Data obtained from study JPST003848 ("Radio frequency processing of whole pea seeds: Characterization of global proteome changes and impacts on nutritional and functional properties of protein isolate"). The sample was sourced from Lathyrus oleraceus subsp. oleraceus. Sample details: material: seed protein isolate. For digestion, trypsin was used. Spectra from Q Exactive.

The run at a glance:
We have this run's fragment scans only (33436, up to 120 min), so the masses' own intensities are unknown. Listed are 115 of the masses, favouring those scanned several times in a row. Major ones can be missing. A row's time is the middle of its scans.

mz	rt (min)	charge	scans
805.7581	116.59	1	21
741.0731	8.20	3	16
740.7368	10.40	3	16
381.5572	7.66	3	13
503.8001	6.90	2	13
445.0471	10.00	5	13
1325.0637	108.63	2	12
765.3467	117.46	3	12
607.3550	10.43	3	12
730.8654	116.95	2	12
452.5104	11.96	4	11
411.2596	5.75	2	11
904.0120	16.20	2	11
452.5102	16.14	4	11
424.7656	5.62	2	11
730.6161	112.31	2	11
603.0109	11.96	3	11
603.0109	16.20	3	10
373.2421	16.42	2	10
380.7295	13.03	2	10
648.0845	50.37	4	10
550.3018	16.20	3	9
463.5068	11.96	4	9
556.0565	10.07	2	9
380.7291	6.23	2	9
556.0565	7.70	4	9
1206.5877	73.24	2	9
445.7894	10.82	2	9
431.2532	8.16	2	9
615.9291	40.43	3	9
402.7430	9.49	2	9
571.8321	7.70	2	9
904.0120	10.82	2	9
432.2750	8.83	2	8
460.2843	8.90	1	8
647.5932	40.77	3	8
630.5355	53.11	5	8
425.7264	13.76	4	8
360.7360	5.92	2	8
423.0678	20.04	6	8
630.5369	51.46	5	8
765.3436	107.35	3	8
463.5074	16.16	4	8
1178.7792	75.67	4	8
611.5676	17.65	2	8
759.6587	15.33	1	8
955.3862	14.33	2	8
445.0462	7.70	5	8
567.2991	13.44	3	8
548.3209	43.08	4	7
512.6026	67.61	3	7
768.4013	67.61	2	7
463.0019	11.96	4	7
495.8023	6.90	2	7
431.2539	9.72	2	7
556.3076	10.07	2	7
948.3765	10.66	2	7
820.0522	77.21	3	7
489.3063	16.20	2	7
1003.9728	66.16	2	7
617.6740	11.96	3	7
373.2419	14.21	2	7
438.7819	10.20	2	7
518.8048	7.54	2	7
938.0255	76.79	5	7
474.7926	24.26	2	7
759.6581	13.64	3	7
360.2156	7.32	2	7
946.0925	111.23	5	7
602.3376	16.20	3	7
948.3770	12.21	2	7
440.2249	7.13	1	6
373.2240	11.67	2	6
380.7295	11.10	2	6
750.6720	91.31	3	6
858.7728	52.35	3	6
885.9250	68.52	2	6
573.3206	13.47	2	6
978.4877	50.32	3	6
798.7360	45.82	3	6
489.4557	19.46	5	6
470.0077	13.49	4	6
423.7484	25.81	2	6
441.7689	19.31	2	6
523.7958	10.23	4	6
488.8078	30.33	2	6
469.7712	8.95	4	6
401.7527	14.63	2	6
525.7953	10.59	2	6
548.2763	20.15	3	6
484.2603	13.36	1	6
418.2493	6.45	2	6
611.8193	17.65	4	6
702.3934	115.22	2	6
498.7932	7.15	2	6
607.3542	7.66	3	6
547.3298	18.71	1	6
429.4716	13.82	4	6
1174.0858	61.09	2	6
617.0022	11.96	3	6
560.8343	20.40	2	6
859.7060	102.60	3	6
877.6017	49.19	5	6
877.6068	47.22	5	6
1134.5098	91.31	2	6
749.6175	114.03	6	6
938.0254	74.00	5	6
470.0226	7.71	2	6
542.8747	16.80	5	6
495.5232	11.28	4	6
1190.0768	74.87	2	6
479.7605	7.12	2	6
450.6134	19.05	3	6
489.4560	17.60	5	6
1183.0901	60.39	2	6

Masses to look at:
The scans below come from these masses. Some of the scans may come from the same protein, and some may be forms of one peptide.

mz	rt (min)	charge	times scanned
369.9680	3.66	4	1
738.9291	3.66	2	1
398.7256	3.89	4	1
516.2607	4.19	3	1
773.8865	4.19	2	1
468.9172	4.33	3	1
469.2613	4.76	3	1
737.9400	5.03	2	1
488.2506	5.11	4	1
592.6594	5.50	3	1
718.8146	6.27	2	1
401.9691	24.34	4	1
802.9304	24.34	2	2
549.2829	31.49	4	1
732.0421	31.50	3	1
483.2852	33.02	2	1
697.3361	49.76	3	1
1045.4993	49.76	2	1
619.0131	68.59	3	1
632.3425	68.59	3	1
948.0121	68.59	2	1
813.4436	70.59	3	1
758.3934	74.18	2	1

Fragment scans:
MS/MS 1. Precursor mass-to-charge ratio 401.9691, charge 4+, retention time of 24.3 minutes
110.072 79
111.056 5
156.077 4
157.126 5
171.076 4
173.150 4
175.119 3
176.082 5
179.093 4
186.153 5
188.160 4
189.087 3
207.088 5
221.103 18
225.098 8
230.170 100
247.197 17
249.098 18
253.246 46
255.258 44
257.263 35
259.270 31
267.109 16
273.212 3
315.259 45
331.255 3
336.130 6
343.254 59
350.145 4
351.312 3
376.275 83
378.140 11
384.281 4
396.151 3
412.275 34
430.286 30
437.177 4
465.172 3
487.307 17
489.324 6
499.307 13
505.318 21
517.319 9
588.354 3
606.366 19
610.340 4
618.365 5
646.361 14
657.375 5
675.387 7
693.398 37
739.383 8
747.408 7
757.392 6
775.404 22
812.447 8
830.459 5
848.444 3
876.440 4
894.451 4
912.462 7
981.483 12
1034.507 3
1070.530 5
Marked peaks:
376.275	y1
505.318	y2
606.366	y3
693.398	y4
830.459	y5
343.254	b1
430.286	b2
517.319	b3
646.361	b4
775.404	b5
912.462	b6
487.307	y2-H2O
588.354	y3-H2O
675.387	y4-H2O
812.447	y5-H2O
1070.530	y7-H2O
412.275	b2-H2O
499.307	b3-H2O
757.392	b5-H2O
894.451	b6-H2O
981.483	b7-H2O
315.259	a1
489.324	a3
618.365	a4
747.408	a5
171.076	int. ST-H2O
189.087	int. ST
207.088	int. HS-H2O
225.098	int. HS
249.098	int. EH-H2O
267.109	int. EH
378.140	int. EEH-H2O
396.151	int. EEH
110.072	imm. H
230.170	intact tag
Proposed sequence: (+229.16)-LSSEEHSTEK(+229.16) 0.99

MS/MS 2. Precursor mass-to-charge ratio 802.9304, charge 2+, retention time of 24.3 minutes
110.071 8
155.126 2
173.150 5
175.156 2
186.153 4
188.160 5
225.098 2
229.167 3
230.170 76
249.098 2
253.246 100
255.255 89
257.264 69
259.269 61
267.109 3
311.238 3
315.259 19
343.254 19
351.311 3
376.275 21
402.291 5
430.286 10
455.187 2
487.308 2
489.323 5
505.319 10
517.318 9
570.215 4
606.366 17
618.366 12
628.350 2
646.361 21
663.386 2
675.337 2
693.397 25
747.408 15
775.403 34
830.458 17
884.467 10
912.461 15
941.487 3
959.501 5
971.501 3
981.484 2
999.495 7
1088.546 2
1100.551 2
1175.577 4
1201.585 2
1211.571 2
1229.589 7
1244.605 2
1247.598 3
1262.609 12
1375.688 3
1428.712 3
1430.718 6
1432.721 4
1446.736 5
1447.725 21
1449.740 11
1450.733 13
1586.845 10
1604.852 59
The same neutral mass as scan 1, at another charge and at about the same time. Recurring here: scan 1's b4, b5, b6, y1, y2, y3, y4 and y5.
Marked peaks:
376.275	y1
505.319	y2
606.366	y3
693.397	y4
830.458	y5
959.501	y6
1088.546	y7
1175.577	y8
1262.609	y9
343.254	b1
430.286	b2
517.318	b3
646.361	b4
775.403	b5
912.461	b6
999.495	b7
1100.551	b8
1229.589	b9
487.308	y2-H2O
941.487	y6-H2O
1244.605	y9-H2O
628.350	b4-H2O
981.484	b7-H2O
1211.571	b9-H2O
315.259	a1
402.291	a2
489.323	a3
618.366	a4
747.408	a5
884.467	a6
971.501	a7
1201.585	a9
1604.852	p
455.187	int. EHST
110.071	imm. H
230.170	intact tag
Proposed sequence: (+229.16)-LSSEEHSTEK(+229.16) 0.99

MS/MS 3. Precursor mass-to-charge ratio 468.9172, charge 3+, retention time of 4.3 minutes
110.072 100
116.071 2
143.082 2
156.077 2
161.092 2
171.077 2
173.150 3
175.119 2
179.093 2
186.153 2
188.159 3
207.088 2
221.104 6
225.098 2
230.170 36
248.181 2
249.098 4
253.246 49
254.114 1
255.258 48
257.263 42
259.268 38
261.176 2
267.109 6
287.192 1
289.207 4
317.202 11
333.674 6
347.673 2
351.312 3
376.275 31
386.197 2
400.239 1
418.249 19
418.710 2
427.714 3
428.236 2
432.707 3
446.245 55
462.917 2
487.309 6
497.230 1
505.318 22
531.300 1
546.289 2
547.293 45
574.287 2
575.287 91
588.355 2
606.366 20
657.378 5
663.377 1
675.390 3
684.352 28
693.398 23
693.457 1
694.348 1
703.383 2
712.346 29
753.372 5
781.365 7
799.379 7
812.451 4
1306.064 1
Relative to scan 2, this peptide measures about 200.12 Da lighter. The peaks in common include that scan's y1, y2, y3 and y4. Shifted by that mass: that scan's b3 to 317.202 (b1 here), b4 to 446.245 (b2 here), b5 to 575.287 (b3 here), b6 to 712.346 (b4 here), b7 to 799.379 (b5 here).
Marked peaks:
376.275	y1
505.318	y2
606.366	y3
693.398	y4
317.202	b1
446.245	b2
575.287	b3
712.346	b4
799.379	b5
487.309	y2-H2O
588.355	y3-H2O
675.390	y4-H2O
812.451	y5-H2O
428.236	b2-H2O
347.673	b4-H2O(2+)
781.365	b5-H2O
289.207	a1
418.249	a2
547.293	a3
684.352	a4
462.917	p-H2O(3+)
207.088	int. HS-H2O
225.098	int. HS
249.098	int. EH-H2O
267.109	int. EH
110.072	imm. H
230.170	intact tag
Proposed sequence: (+229.16)-SEEHSTEK(+229.16) 0.99

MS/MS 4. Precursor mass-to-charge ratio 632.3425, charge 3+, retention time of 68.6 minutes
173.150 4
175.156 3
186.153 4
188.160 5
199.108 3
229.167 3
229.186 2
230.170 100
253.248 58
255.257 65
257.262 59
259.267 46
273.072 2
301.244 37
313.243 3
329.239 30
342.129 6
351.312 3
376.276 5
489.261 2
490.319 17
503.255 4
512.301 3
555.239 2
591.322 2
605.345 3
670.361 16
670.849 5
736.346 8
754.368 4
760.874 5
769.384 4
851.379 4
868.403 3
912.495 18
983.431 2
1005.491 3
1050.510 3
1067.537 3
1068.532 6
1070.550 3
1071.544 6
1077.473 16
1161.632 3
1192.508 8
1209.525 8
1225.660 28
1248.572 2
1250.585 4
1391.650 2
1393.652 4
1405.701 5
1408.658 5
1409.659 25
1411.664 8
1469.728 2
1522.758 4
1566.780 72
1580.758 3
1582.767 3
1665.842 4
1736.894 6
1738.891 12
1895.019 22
Marked peaks:
376.276	y1
490.319	y2
912.495	y6
1225.660	y9
670.849	y10(2+)
1469.728	y11
1566.780	y12
329.239	b1
670.361	b4
1405.701	b11
301.244	a1
1895.019	p
342.129	int. PED
230.170	intact tag
Proposed sequence: (+229.16)-VPEDLAEAITDNK(+229.16) with a sodium ion in place of a proton (+21.982 Da); the site is not settled 0.90

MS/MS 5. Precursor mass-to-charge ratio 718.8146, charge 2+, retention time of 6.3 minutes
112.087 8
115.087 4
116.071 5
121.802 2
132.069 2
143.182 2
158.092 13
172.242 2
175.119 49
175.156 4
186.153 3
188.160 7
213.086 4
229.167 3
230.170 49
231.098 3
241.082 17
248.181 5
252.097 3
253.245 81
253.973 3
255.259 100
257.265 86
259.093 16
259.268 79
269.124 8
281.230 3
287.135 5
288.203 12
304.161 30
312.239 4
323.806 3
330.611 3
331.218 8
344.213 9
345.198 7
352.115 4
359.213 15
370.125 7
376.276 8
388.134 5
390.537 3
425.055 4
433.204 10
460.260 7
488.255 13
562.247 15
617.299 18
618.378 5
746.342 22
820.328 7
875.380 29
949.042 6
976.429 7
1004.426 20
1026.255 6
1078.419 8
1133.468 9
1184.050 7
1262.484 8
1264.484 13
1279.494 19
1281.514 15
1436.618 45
Marked peaks:
175.119	y1
304.161	y2
433.204	y3
562.247	y4
820.328	y6
1078.419	y8
359.213	b1
488.255	b2
617.299	b3
746.342	b4
875.380	b5
1004.426	b6
1133.468	b7
158.092	y1-NH3
287.135	y2-NH3
331.218	a1
460.260	a2
976.429	a6
1436.618	p
370.125	int. EEE-H2O
388.134	int. EEE
112.087	imm. R-NH3
230.170	intact tag
Proposed sequence: (+229.16)-EEEEEEEER 0.99

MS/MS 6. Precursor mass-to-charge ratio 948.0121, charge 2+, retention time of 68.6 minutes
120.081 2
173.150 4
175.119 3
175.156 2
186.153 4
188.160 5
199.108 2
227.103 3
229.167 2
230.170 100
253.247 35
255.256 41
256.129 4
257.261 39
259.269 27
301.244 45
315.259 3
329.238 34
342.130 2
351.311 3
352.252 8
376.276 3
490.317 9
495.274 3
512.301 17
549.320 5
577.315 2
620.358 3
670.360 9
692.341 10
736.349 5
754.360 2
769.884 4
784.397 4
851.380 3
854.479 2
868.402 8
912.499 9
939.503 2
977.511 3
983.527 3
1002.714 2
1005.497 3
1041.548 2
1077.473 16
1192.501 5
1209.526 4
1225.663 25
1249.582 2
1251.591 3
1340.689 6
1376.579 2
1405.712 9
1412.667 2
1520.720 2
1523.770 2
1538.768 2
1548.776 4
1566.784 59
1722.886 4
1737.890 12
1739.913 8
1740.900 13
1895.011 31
Same neutral mass as scan 4, at another charge and at about the same time. The peaks in common include scan 4's b1, b4, b11, y1, y2, y6, y9 and y12.
Marked peaks:
376.276	y1
490.317	y2
912.499	y6
1041.548	y7
1225.663	y9
1340.689	y10
1566.784	y12
329.238	b1
670.360	b4
854.479	b6
983.527	b7
1405.712	b11
1548.776	y12-H2O
301.244	a1
939.503	p-NH3(2+)
1895.011	p
342.130	int. PED
230.170	intact tag
Proposed sequence: (+229.16)-VPEDLAEAITDNK(+229.16) plus a sodium ion in place of a proton (+21.982 Da), site not determined 0.90

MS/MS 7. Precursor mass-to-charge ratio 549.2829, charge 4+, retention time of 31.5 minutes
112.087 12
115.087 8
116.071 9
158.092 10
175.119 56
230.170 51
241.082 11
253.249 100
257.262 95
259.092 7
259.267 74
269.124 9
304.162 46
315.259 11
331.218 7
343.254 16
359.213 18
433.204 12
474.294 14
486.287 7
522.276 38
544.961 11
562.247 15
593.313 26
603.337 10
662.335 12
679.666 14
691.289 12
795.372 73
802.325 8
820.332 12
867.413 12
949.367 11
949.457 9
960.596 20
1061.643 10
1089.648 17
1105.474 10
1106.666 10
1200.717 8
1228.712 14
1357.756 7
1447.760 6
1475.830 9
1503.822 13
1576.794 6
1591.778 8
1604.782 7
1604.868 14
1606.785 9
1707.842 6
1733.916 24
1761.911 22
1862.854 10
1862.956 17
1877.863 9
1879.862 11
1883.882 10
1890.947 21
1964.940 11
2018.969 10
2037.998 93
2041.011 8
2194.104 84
Marked peaks:
175.119	y1
304.162	y2
433.204	y3
562.247	y4
691.289	y5
820.332	y6
949.367	y7
1105.474	y8
1591.778	y10
343.254	b1
474.294	b2
603.337	b3
960.596	b4
1089.648	b5
1503.822	b8
544.961	b9(3+)
1761.911	b10
1890.947	b11
158.092	y1-NH3
802.325	y6-H2O
1228.712	b6-NH3
1357.756	b7-NH3
315.259	a1
1061.643	a5
1475.830	a8
1733.916	a10
1862.956	a11
2194.104	p
112.087	imm. R-NH3
230.170	intact tag
Proposed sequence: (+229.16)-LMEK(+229.16)EREEEEEER 0.99

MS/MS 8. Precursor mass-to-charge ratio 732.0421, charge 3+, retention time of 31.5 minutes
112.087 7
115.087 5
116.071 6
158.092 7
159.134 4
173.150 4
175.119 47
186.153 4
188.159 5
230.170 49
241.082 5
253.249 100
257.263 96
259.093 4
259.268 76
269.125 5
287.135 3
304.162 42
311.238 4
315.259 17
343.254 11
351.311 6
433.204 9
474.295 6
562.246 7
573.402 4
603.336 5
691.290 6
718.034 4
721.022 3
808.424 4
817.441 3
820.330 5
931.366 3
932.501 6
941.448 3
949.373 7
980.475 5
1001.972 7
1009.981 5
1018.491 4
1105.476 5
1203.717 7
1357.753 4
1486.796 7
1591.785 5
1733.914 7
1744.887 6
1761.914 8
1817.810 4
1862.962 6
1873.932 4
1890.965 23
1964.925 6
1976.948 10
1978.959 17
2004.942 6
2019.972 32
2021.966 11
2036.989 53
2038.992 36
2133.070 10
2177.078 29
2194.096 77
The same neutral mass as scan 7, in a different charge state and at about the same time. Shared peaks include scan 7's y2, y3, y4, y5, y6, y7, y8 and y10.
Marked peaks:
175.119	y1
304.162	y2
433.204	y3
562.246	y4
691.290	y5
820.330	y6
949.373	y7
1105.476	y8
1591.785	y10
343.254	b1
474.295	b2
603.336	b3
1761.914	b10
1890.965	b11
158.092	y1-NH3
287.135	y2-NH3
931.366	y7-H2O
1357.753	b7-NH3
1486.796	b8-NH3
808.424	b9-NH3(2+)
1744.887	b10-NH3
1873.932	b11-NH3
315.259	a1
1733.914	a10
1862.962	a11
2194.096	p
112.087	imm. R-NH3
230.170	intact tag
Proposed sequence: (+229.16)-LMEK(+229.16)EREEEEEER 0.99

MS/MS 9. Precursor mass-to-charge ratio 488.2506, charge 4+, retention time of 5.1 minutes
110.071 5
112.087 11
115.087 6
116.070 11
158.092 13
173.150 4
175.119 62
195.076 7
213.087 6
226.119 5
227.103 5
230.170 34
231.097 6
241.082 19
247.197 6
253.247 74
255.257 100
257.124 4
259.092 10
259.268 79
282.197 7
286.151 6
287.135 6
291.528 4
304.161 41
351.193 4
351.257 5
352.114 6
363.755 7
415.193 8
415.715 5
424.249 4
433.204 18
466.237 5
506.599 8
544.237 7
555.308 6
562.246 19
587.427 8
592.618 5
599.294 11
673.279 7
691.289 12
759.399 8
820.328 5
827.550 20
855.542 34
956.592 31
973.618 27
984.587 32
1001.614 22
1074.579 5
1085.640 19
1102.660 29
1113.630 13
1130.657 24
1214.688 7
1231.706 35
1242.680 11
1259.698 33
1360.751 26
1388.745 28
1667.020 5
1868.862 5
Against scan 5, the neutral mass is about 513.36 Da heavier. The peaks in common include scan 5's y1, y2, y3, y4 and y6. Moved by the same mass: that scan's b2 to 1001.614 (b4 here), b3 to 1130.657 (b5 here), b4 to 1259.698 (b6 here), b5 to 1388.745 (b7 here).
Marked peaks:
175.119	y1
304.161	y2
433.204	y3
562.246	y4
691.289	y5
820.328	y6
587.427	b1
291.528	b3(3+)
1001.614	b4
1130.657	b5
1259.698	b6
1388.745	b7
759.399	b8(2+)
506.599	b8(3+)
158.092	y1-NH3
286.151	y2-H2O
287.135	y2-NH3
415.193	y3-H2O
544.237	y4-H2O
673.279	y5-H2O
363.755	b2-NH3(2+)
855.542	b3-NH3
984.587	b4-NH3
1113.630	b5-NH3
1242.680	b6-NH3
973.618	a4
1102.660	a5
1231.706	a6
1360.751	a7
231.097	int. EE-CO
241.082	int. EE-H2O
259.092	int. EE
112.087	imm. R-NH3
230.170	intact tag
Proposed sequence: (+229.16)-K(+229.16)REEEEEEEER 0.99

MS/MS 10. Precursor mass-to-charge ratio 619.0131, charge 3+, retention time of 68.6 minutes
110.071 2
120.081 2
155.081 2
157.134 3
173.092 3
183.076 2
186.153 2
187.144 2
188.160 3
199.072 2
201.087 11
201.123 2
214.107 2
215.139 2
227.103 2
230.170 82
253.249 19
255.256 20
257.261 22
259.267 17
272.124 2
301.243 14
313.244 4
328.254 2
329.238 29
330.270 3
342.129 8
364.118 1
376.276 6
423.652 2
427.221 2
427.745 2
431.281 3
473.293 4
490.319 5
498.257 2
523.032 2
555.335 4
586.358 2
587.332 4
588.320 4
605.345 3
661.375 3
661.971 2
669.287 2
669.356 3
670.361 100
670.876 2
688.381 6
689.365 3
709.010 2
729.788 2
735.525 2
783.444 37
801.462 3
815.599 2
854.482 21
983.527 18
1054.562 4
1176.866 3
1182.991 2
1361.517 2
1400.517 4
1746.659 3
Relative to scan 4, this peptide measures about 39.99 Da lighter. Shared peaks include that scan's b1, b4, y1 and y2.
Marked peaks:
376.276	y1
490.319	y2
605.345	y3
688.381	y4
801.462	y5
329.238	b1
555.335	b3
670.361	b4
783.444	b5
854.482	b6
983.527	b7
1054.562	b8
473.293	y2-NH3
587.332	y3-H2O
588.320	y3-NH3
427.745	y6-H2O(2+)
301.243	a1
173.092	int. AE-CO
183.076	int. AE-H2O
199.072	int. T(-18.01)D
201.087	int. AE
227.103	int. PE
272.124	int. AEA
342.129	int. PED
230.170	intact tag
Proposed sequence: (+229.16)-VPEDLAEAIT(-18.01)DNK(+229.16) 0.85

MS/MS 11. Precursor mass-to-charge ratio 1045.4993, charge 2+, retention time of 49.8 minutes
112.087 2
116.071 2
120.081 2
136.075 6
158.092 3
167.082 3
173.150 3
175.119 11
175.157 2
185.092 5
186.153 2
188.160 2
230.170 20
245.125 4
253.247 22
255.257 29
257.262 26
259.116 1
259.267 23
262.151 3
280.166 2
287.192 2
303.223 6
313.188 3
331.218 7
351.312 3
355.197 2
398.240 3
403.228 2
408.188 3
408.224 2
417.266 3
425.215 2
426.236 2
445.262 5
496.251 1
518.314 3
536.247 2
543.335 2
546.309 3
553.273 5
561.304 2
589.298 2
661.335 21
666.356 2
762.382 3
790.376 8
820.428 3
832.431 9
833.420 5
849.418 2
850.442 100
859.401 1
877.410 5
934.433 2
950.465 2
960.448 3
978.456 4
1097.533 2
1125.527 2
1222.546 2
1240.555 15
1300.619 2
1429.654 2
Marked peaks:
175.119	y1
262.151	y2
425.215	y3
496.251	y4
553.273	y5
666.356	y6
850.442	y8
1300.619	y12
1429.654	y13
331.218	b1
445.262	b2
546.309	b3
661.335	b4
790.376	b5
877.410	b6
978.456	b7
1125.527	b8
1240.555	b9
158.092	y1-NH3
245.125	y2-NH3
408.188	y3-NH3
536.247	y5-NH3
832.431	y8-H2O
833.420	y8-NH3
859.401	b6-H2O
960.448	b7-H2O
1222.546	b9-H2O
303.223	a1
417.266	a2
518.314	a3
762.382	a5
849.418	a6
950.465	a7
1097.533	a8
167.082	int. PS-H2O
185.092	int. PS
355.197	int. PSIG
426.236	int. PSIGA
589.298	int. PSIGAY
112.087	imm. R-NH3
120.081	imm. F
136.075	imm. Y
230.170	intact tag
Proposed sequence: (+229.16)-TNTDESTFDPSIGAYSR 0.99

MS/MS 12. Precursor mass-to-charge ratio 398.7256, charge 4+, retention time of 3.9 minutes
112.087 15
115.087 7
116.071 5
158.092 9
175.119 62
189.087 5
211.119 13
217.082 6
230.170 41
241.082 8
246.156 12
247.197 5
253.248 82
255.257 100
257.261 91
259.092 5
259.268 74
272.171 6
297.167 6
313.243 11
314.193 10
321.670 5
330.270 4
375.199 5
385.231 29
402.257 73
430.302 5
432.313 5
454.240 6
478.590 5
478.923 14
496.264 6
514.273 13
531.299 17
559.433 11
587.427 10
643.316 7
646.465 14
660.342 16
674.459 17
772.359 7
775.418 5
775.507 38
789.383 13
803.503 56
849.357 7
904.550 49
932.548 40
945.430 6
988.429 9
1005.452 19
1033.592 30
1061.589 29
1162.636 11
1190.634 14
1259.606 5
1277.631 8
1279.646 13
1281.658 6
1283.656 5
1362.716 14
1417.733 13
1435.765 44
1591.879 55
Marked peaks:
175.119	y1
402.257	y3
531.299	y4
660.342	y5
789.383	y6
1005.452	y8
587.427	b1
674.459	b2
803.503	b3
932.548	b4
1061.589	b5
1190.634	b6
158.092	y1-NH3
314.193	y2-NH3
385.231	y3-NH3
514.273	y4-NH3
643.316	y5-NH3
321.670	y5-H2O(2+)
772.359	y6-NH3
988.429	y8-NH3
559.433	a1
646.465	a2
775.507	a3
904.550	a4
1033.592	a5
1162.636	a6
1591.879	p
112.087	imm. R-NH3
230.170	intact tag
Proposed sequence: (+229.16)-K(+229.16)SEEEEARR 0.99

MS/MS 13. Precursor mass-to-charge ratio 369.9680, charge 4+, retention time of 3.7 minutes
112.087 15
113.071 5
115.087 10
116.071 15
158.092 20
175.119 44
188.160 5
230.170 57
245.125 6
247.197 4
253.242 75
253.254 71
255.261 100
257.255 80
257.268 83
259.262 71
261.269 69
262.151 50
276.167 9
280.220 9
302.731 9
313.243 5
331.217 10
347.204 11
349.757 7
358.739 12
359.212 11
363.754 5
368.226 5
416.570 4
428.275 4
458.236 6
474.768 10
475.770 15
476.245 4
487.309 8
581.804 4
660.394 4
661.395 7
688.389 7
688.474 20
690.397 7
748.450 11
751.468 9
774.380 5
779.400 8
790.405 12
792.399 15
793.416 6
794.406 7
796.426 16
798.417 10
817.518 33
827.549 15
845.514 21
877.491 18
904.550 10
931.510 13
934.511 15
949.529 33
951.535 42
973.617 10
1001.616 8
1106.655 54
Marked peaks:
175.119	y1
276.167	y2
347.204	y3
476.245	y4
1001.616	b4
158.092	y1-NH3
458.236	y4-H2O
363.754	b2-NH3(2+)
428.275	b3-NH3(2+)
973.617	a4
112.087	imm. R-NH3
230.170	intact tag
Proposed sequence: (+229.16)-K(+229.16)REEEATR 0.90

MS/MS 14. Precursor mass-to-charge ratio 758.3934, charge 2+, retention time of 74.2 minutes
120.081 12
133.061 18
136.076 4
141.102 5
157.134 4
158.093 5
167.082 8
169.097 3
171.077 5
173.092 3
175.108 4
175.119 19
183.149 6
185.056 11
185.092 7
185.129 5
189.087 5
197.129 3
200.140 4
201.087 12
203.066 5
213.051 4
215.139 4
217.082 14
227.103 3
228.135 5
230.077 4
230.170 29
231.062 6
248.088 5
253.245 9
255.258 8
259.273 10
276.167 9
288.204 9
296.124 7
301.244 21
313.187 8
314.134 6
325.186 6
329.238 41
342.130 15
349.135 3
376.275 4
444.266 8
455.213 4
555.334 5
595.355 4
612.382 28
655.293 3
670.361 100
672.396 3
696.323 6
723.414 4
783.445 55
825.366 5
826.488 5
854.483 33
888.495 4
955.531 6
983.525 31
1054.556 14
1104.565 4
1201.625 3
Relative to scan 10, this peptide measures about 339.25 Da lighter. Shared peaks include that scan's b1, b3, b4, b5, b6, b7 and b8. Shifted by that mass: that scan's y4 to 349.135 (y3 here).
Marked peaks:
133.061	y1
248.088	y2
349.135	y3
329.238	b1
555.334	b3
670.361	b4
783.445	b5
854.483	b6
983.525	b7
1054.556	b8
230.077	y2-H2O
231.062	y2-NH3
301.244	a1
826.488	a6
955.531	a7
157.134	int. LA-CO
173.092	int. AE-CO
185.129	int. LA
189.087	int. TD-CO
197.129	int. IT-H2O
201.087	int. AE
215.139	int. IT
217.082	int. TD
227.103	int. PE
342.130	int. PED
455.213	int. PEDL
655.293	int. PEDLAE
230.170	intact tag
Proposed sequence: (+229.16)-VPEDLAEAITDN 0.99

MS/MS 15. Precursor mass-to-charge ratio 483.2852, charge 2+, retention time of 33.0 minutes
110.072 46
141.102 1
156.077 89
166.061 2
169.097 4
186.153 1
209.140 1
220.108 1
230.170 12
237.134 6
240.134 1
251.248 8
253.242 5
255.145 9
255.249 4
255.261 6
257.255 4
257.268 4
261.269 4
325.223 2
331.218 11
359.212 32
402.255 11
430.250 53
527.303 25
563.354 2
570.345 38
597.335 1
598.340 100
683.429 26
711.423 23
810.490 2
Marked peaks:
156.077	y1
255.145	y2
359.212	b1
430.250	b2
527.303	b3
598.340	b4
711.423	b5
810.490	b6
237.134	y2-H2O
331.218	a1
402.255	a2
570.345	a4
683.429	a5
141.102	int. AP-CO
169.097	int. AP
240.134	int. APA
110.072	imm. H
230.170	intact tag
Proposed sequence: (+229.16)-EAPAIVH 0.98

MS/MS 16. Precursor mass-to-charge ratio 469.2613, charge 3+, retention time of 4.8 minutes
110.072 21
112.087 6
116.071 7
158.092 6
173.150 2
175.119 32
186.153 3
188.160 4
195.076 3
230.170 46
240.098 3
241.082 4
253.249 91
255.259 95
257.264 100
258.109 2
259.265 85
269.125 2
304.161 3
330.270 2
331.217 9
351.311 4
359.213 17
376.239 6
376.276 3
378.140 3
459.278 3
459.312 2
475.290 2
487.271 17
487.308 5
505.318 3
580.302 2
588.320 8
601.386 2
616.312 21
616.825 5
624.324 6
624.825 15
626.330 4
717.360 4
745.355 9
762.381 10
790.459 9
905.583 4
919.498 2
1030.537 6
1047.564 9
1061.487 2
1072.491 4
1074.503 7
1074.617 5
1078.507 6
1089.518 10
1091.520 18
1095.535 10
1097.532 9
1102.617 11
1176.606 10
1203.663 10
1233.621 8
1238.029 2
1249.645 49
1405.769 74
Marked peaks:
175.119	y1
304.161	y2
331.217	y3(2+)
790.459	y4
919.498	y5
1047.564	y6
359.213	b1
487.271	b2
616.312	b3
745.355	b4
1102.617	b5
158.092	y1-NH3
1030.537	y6-NH3
459.278	a2
588.320	a3
717.360	a4
1074.617	a5
1405.769	p
112.087	imm. R-NH3
230.170	intact tag
Proposed sequence: (+229.16)-EQEEK(+229.16)ER 0.99

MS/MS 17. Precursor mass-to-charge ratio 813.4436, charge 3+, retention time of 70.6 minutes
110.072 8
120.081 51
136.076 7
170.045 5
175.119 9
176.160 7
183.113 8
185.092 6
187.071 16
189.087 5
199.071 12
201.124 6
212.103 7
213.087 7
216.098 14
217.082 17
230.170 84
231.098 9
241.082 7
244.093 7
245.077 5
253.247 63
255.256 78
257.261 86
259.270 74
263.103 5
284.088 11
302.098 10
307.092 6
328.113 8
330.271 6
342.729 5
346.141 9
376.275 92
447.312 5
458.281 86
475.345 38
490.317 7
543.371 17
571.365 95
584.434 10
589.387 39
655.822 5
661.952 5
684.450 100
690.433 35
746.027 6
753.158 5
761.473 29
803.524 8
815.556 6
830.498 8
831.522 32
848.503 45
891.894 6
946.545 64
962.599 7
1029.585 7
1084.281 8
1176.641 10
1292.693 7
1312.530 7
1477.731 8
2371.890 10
Marked peaks:
376.275	y1
475.345	y2
589.387	y3
690.433	y4
761.473	y5
848.503	y6
458.281	b1
571.365	b2
684.450	b3
342.729	b3(2+)
831.522	b4
946.545	b5
1176.641	b7
1477.731	b10
830.498	y6-H2O
1029.585	b6-H2O
543.371	a2
803.524	a4
183.113	int. IS-H2O
187.071	int. GE
189.087	int. DT-CO
199.071	int. DT-H2O
201.124	int. IS
213.087	int. TE-H2O
216.098	int. TN
217.082	int. DT
231.098	int. TE
245.077	int. ED
263.103	int. FD
284.088	int. EDG-H2O
302.098	int. EDG
120.081	imm. F
230.170	intact tag
Proposed sequence: (+229.16)-K(+100.02)ILFDTEDGEISATNVK(+229.16) 0.90

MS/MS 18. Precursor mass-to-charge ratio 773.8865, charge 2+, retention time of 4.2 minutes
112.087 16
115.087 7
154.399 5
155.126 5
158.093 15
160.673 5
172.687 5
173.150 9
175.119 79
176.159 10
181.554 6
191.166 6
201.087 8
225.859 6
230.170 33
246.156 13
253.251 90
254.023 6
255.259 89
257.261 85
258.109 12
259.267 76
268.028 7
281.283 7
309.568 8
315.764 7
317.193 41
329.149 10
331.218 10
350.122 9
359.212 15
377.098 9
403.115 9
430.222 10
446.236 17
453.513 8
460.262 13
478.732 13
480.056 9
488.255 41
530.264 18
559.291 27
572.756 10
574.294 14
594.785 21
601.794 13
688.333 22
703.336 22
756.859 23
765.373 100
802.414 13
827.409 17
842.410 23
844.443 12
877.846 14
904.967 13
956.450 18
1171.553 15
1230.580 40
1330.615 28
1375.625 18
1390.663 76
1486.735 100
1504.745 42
Marked peaks:
175.119	y1
246.156	y2
317.193	y3
446.236	y4
574.294	y5
703.336	y6
430.222	y7(2+)
530.264	y9(2+)
594.785	y10(2+)
359.212	b1
488.255	b2
559.291	b3
688.333	b4
844.443	b5
1230.580	b8
158.093	y1-NH3
842.410	y7-NH3
827.409	b5-NH3
956.450	b6-NH3
478.732	b6-NH3(2+)
331.218	a1
460.262	a2
765.373	p-NH3(2+)
201.087	int. EA
258.109	int. EQ
112.087	imm. R-NH3
230.170	intact tag
Proposed sequence: (+229.16)-EEAEREQEAAR 0.99

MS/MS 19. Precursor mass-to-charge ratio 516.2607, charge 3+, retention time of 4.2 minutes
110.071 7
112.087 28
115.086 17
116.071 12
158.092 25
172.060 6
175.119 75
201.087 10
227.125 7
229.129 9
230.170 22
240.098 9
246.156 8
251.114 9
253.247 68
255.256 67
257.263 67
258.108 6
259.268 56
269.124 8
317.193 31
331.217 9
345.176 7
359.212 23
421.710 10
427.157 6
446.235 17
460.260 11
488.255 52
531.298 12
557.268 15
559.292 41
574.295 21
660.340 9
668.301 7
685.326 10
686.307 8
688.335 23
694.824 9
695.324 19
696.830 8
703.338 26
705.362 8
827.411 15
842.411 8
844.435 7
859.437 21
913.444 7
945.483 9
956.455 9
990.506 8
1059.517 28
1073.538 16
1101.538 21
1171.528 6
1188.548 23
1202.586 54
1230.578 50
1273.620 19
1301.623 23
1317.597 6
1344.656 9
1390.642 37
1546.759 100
Same neutral mass as scan 18, at another charge and at about the same time. The peaks in common include that scan's b5, b8, y1, y2, y3, y4, y5 and y6.
Marked peaks:
175.119	y1
246.156	y2
317.193	y3
446.235	y4
574.295	y5
703.338	y6
859.437	y7
1059.517	y9
359.212	b1
488.255	b2
559.292	b3
688.335	b4
844.435	b5
1101.538	b7
1230.578	b8
1301.623	b9
158.092	y1-NH3
229.129	y2-NH3
557.268	y5-NH3
685.326	y6-H2O
686.307	y6-NH3
842.411	y7-NH3
421.710	y7-NH3(2+)
1171.528	y10-NH3
827.411	b5-NH3
956.455	b6-NH3
331.217	a1
460.260	a2
531.298	a3
660.340	a4
1073.538	a7
1202.586	a8
1273.620	a9
1546.759	p
201.087	int. EA
240.098	int. EQ-H2O
258.108	int. EQ
112.087	imm. R-NH3
230.170	intact tag
Proposed sequence: (+229.16)-EEAEREQEAAR 0.99

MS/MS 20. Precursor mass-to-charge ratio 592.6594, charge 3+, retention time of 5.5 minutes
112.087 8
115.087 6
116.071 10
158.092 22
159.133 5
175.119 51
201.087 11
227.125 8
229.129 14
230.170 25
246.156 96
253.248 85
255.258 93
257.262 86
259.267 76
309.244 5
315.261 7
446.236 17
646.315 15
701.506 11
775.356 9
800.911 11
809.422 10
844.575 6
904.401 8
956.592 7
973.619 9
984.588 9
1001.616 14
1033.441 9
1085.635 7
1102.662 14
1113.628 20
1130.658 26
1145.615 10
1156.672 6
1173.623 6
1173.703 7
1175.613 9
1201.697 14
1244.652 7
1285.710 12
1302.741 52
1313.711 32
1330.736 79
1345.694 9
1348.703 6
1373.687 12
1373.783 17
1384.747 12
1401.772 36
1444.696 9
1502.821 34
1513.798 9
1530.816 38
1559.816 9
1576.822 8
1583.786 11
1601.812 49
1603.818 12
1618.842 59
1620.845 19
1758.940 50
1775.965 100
Marked peaks:
175.119	y1
246.156	y2
446.236	y4
646.315	y6
775.356	y7
904.401	y8
1033.441	y9
1001.616	b4
1130.658	b5
1201.697	b6
1330.736	b7
1401.772	b8
1530.816	b9
158.092	y1-NH3
229.129	y2-NH3
984.588	b4-NH3
1113.628	b5-NH3
1313.711	b7-NH3
1384.747	b8-NH3
1513.798	b9-NH3
844.575	a3
973.619	a4
1102.662	a5
1173.703	a6
1302.741	a7
1373.783	a8
1502.821	a9
1775.965	p
112.087	imm. R-NH3
230.170	intact tag
Proposed sequence: (+229.16)-K(+229.16)REEEAEAEAR 0.99

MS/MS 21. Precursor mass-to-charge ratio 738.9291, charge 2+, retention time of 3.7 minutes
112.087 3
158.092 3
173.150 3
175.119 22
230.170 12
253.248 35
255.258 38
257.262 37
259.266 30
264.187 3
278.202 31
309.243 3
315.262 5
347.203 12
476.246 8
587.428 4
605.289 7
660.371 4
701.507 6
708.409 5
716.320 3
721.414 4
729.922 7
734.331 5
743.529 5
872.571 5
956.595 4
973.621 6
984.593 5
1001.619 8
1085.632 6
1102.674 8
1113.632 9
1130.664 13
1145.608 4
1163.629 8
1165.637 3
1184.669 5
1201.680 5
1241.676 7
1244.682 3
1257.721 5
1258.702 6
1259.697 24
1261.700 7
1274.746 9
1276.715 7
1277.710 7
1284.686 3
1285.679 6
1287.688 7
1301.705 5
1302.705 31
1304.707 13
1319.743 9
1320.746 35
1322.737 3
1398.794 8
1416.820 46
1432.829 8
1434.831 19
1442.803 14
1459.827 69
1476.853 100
Same neutral mass as scan 13, in a different charge state and at about the same time. Recurring here: that scan's b4, y1, y3 and y4.
Marked peaks:
175.119	y1
347.203	y3
476.246	y4
605.289	y5
734.331	y6
587.428	b1
743.529	b2
872.571	b3
1001.619	b4
1130.664	b5
158.092	y1-NH3
716.320	y6-H2O
984.593	b4-NH3
1113.632	b5-NH3
1184.669	b6-NH3
973.621	a4
729.922	p-H2O(2+)
1476.853	p
112.087	imm. R-NH3
230.170	intact tag
Proposed sequence: (+229.16)-K(+229.16)REEEATR 0.99

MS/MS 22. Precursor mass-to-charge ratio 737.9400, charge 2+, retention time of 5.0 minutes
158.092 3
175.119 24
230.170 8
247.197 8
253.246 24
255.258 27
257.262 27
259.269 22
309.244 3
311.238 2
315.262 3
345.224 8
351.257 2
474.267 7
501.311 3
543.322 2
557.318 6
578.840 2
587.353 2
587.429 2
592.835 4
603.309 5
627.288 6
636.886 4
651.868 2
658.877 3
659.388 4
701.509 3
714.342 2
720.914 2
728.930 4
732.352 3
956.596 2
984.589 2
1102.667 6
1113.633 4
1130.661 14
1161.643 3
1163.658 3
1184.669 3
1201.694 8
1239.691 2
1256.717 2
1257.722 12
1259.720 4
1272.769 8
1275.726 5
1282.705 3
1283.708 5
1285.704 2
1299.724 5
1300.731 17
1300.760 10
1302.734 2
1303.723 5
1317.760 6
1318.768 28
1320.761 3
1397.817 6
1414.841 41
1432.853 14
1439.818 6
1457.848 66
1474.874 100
Marked peaks:
175.119	y1
345.224	y3
474.267	y4
603.309	y5
732.352	y6
587.429	b1
501.311	b4(2+)
1130.661	b5
1201.694	b6
1300.760	b7
158.092	y1-NH3
714.342	y6-H2O
984.589	b4-NH3
1113.633	b5-NH3
557.318	b5-NH3(2+)
1184.669	b6-NH3
592.835	b6-NH3(2+)
1102.667	a5
1272.769	a7
728.930	p-H2O(2+)
1474.874	p
230.170	intact tag
Proposed sequence: (+229.16)-K(+229.16)REEEAVR 0.99

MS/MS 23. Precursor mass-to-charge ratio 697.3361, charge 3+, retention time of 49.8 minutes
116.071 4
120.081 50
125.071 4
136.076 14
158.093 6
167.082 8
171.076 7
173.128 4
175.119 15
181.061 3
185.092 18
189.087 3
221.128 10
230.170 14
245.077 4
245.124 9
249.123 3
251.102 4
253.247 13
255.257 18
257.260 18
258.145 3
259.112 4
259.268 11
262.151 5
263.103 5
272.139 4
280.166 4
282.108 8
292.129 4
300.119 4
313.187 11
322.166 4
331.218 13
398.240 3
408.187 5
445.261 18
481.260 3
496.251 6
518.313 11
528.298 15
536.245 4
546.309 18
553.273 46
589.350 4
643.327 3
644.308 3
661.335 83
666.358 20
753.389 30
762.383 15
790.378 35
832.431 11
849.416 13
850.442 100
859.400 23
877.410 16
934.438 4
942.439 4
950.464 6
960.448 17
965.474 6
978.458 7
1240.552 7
The same neutral mass as scan 11, in a different charge state and at about the same time. Shared peaks include that scan's b7, b9, y1, y2, y4, y5, y6 and y8.
Marked peaks:
175.119	y1
262.151	y2
496.251	y4
553.273	y5
666.358	y6
753.389	y7
850.442	y8
965.474	y9
331.218	b1
445.261	b2
546.309	b3
661.335	b4
790.378	b5
877.410	b6
978.458	b7
1240.552	b9
158.093	y1-NH3
245.124	y2-NH3
408.187	y3-NH3
536.245	y5-NH3
832.431	y8-H2O
528.298	b3-H2O
643.327	b4-H2O
644.308	b4-NH3
859.400	b6-H2O
960.448	b7-H2O
518.313	a3
762.383	a5
849.416	a6
950.464	a7
167.082	int. PS-H2O
171.076	int. ST-H2O
185.092	int. PS
189.087	int. ST
221.128	int. TF-CO
245.077	int. DE
249.123	int. TF
251.102	int. YS
258.145	int. SIG
263.103	int. FD
282.108	int. DPS-H2O
292.129	int. GAY
300.119	int. DPS
120.081	imm. F
136.076	imm. Y
230.170	intact tag
Proposed sequence: (+229.16)-TNTDESTFDPSIGAYSR 0.99

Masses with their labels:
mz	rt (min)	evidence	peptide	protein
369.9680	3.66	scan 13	(+229.16)-K(+229.16)REEEATR	Cupin type-1 domain-containing protein (A0A9D5BCZ9)
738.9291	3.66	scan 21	(+229.16)-K(+229.16)REEEATR	Cupin type-1 domain-containing protein (A0A9D5BCZ9)
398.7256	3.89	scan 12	(+229.16)-K(+229.16)SEEEEARR	Cupin type-1 domain-containing protein (A0A9D5BCZ9)
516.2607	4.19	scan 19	(+229.16)-EEAEREQEAAR	Cupin type-1 domain-containing protein (A0A9D5BCZ9)
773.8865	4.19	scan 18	(+229.16)-EEAEREQEAAR	Cupin type-1 domain-containing protein (A0A9D5BCZ9)
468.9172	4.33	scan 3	(+229.16)-SEEHSTEK(+229.16)	Cupin type-1 domain-containing protein (A0A9D5BCZ9)
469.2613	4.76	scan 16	(+229.16)-EQEEK(+229.16)ER	Cupin type-1 domain-containing protein (A0A9D5BCZ9)
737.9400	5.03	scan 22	(+229.16)-K(+229.16)REEEAVR	Cupin type-1 domain-containing protein (A0A9D5BCZ9)
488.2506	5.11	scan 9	(+229.16)-K(+229.16)REEEEEEEER	Cupin type-1 domain-containing protein (A0A9D5BCZ9)
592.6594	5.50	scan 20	(+229.16)-K(+229.16)REEEAEAEAR	Cupin type-1 domain-containing protein (A0A9D5BCZ9)
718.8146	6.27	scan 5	(+229.16)-EEEEEEEER	Cupin type-1 domain-containing protein (A0A9D5BCZ9)
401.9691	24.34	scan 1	(+229.16)-LSSEEHSTEK(+229.16)	Cupin type-1 domain-containing protein (A0A9D5BCZ9)
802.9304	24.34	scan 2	(+229.16)-LSSEEHSTEK(+229.16)	Cupin type-1 domain-containing protein (A0A9D5BCZ9)
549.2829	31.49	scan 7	(+229.16)-LMEK(+229.16)EREEEEEER	Cupin type-1 domain-containing protein (A0A9D5BCZ9)
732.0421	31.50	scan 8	(+229.16)-LMEK(+229.16)EREEEEEER	Cupin type-1 domain-containing protein (A0A9D5BCZ9)
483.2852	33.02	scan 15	(+229.16)-EAPAIVH	Cupin type-1 domain-containing protein (A0A9D5BCZ9)
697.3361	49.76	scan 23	(+229.16)-TNTDESTFDPSIGAYSR	Cupin type-1 domain-containing protein (A0A9D5BCZ9)
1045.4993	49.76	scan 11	(+229.16)-TNTDESTFDPSIGAYSR	Cupin type-1 domain-containing protein (A0A9D5BCZ9)
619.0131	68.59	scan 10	(+229.16)-VPEDLAEAIT(-18.01)DNK(+229.16)	Cupin type-1 domain-containing protein (A0A9D5BCZ9)
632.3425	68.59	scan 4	(+229.16)-VPEDLAEAITDNK(+229.16) with a sodium ion in place of a proton (+21.982 Da) (unlocalised)	Cupin type-1 domain-containing protein (A0A9D5BCZ9)
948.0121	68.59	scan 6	(+229.16)-VPEDLAEAITDNK(+229.16) + a sodium ion in place of a proton (+21.982 Da) (site open)	Cupin type-1 domain-containing protein (A0A9D5BCZ9)
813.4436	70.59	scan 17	(+229.16)-K(+100.02)ILFDTEDGEISATNVK(+229.16)	Cupin type-1 domain-containing protein (A0A9D5BCZ9)
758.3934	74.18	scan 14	(+229.16)-VPEDLAEAITDN	Cupin type-1 domain-containing protein (A0A9D5BCZ9)

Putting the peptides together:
- Scans 1, 2, 3, 4, 5, 6, 7, 8, 9, 10, 11, 12, 13, 14, 15, 16, 17, 18, 19, 20, 21, 22 and 23: 16 peptides of Cupin type-1 domain-containing protein (KIW84_024656, A0A9D5BCZ9). These scans cover residues 31-40, 53-69, 157-173, 192-211, 422-434, 457-463, 467-486, 556-563, 566-576, 612-619 and 696-706 of its 822 residues.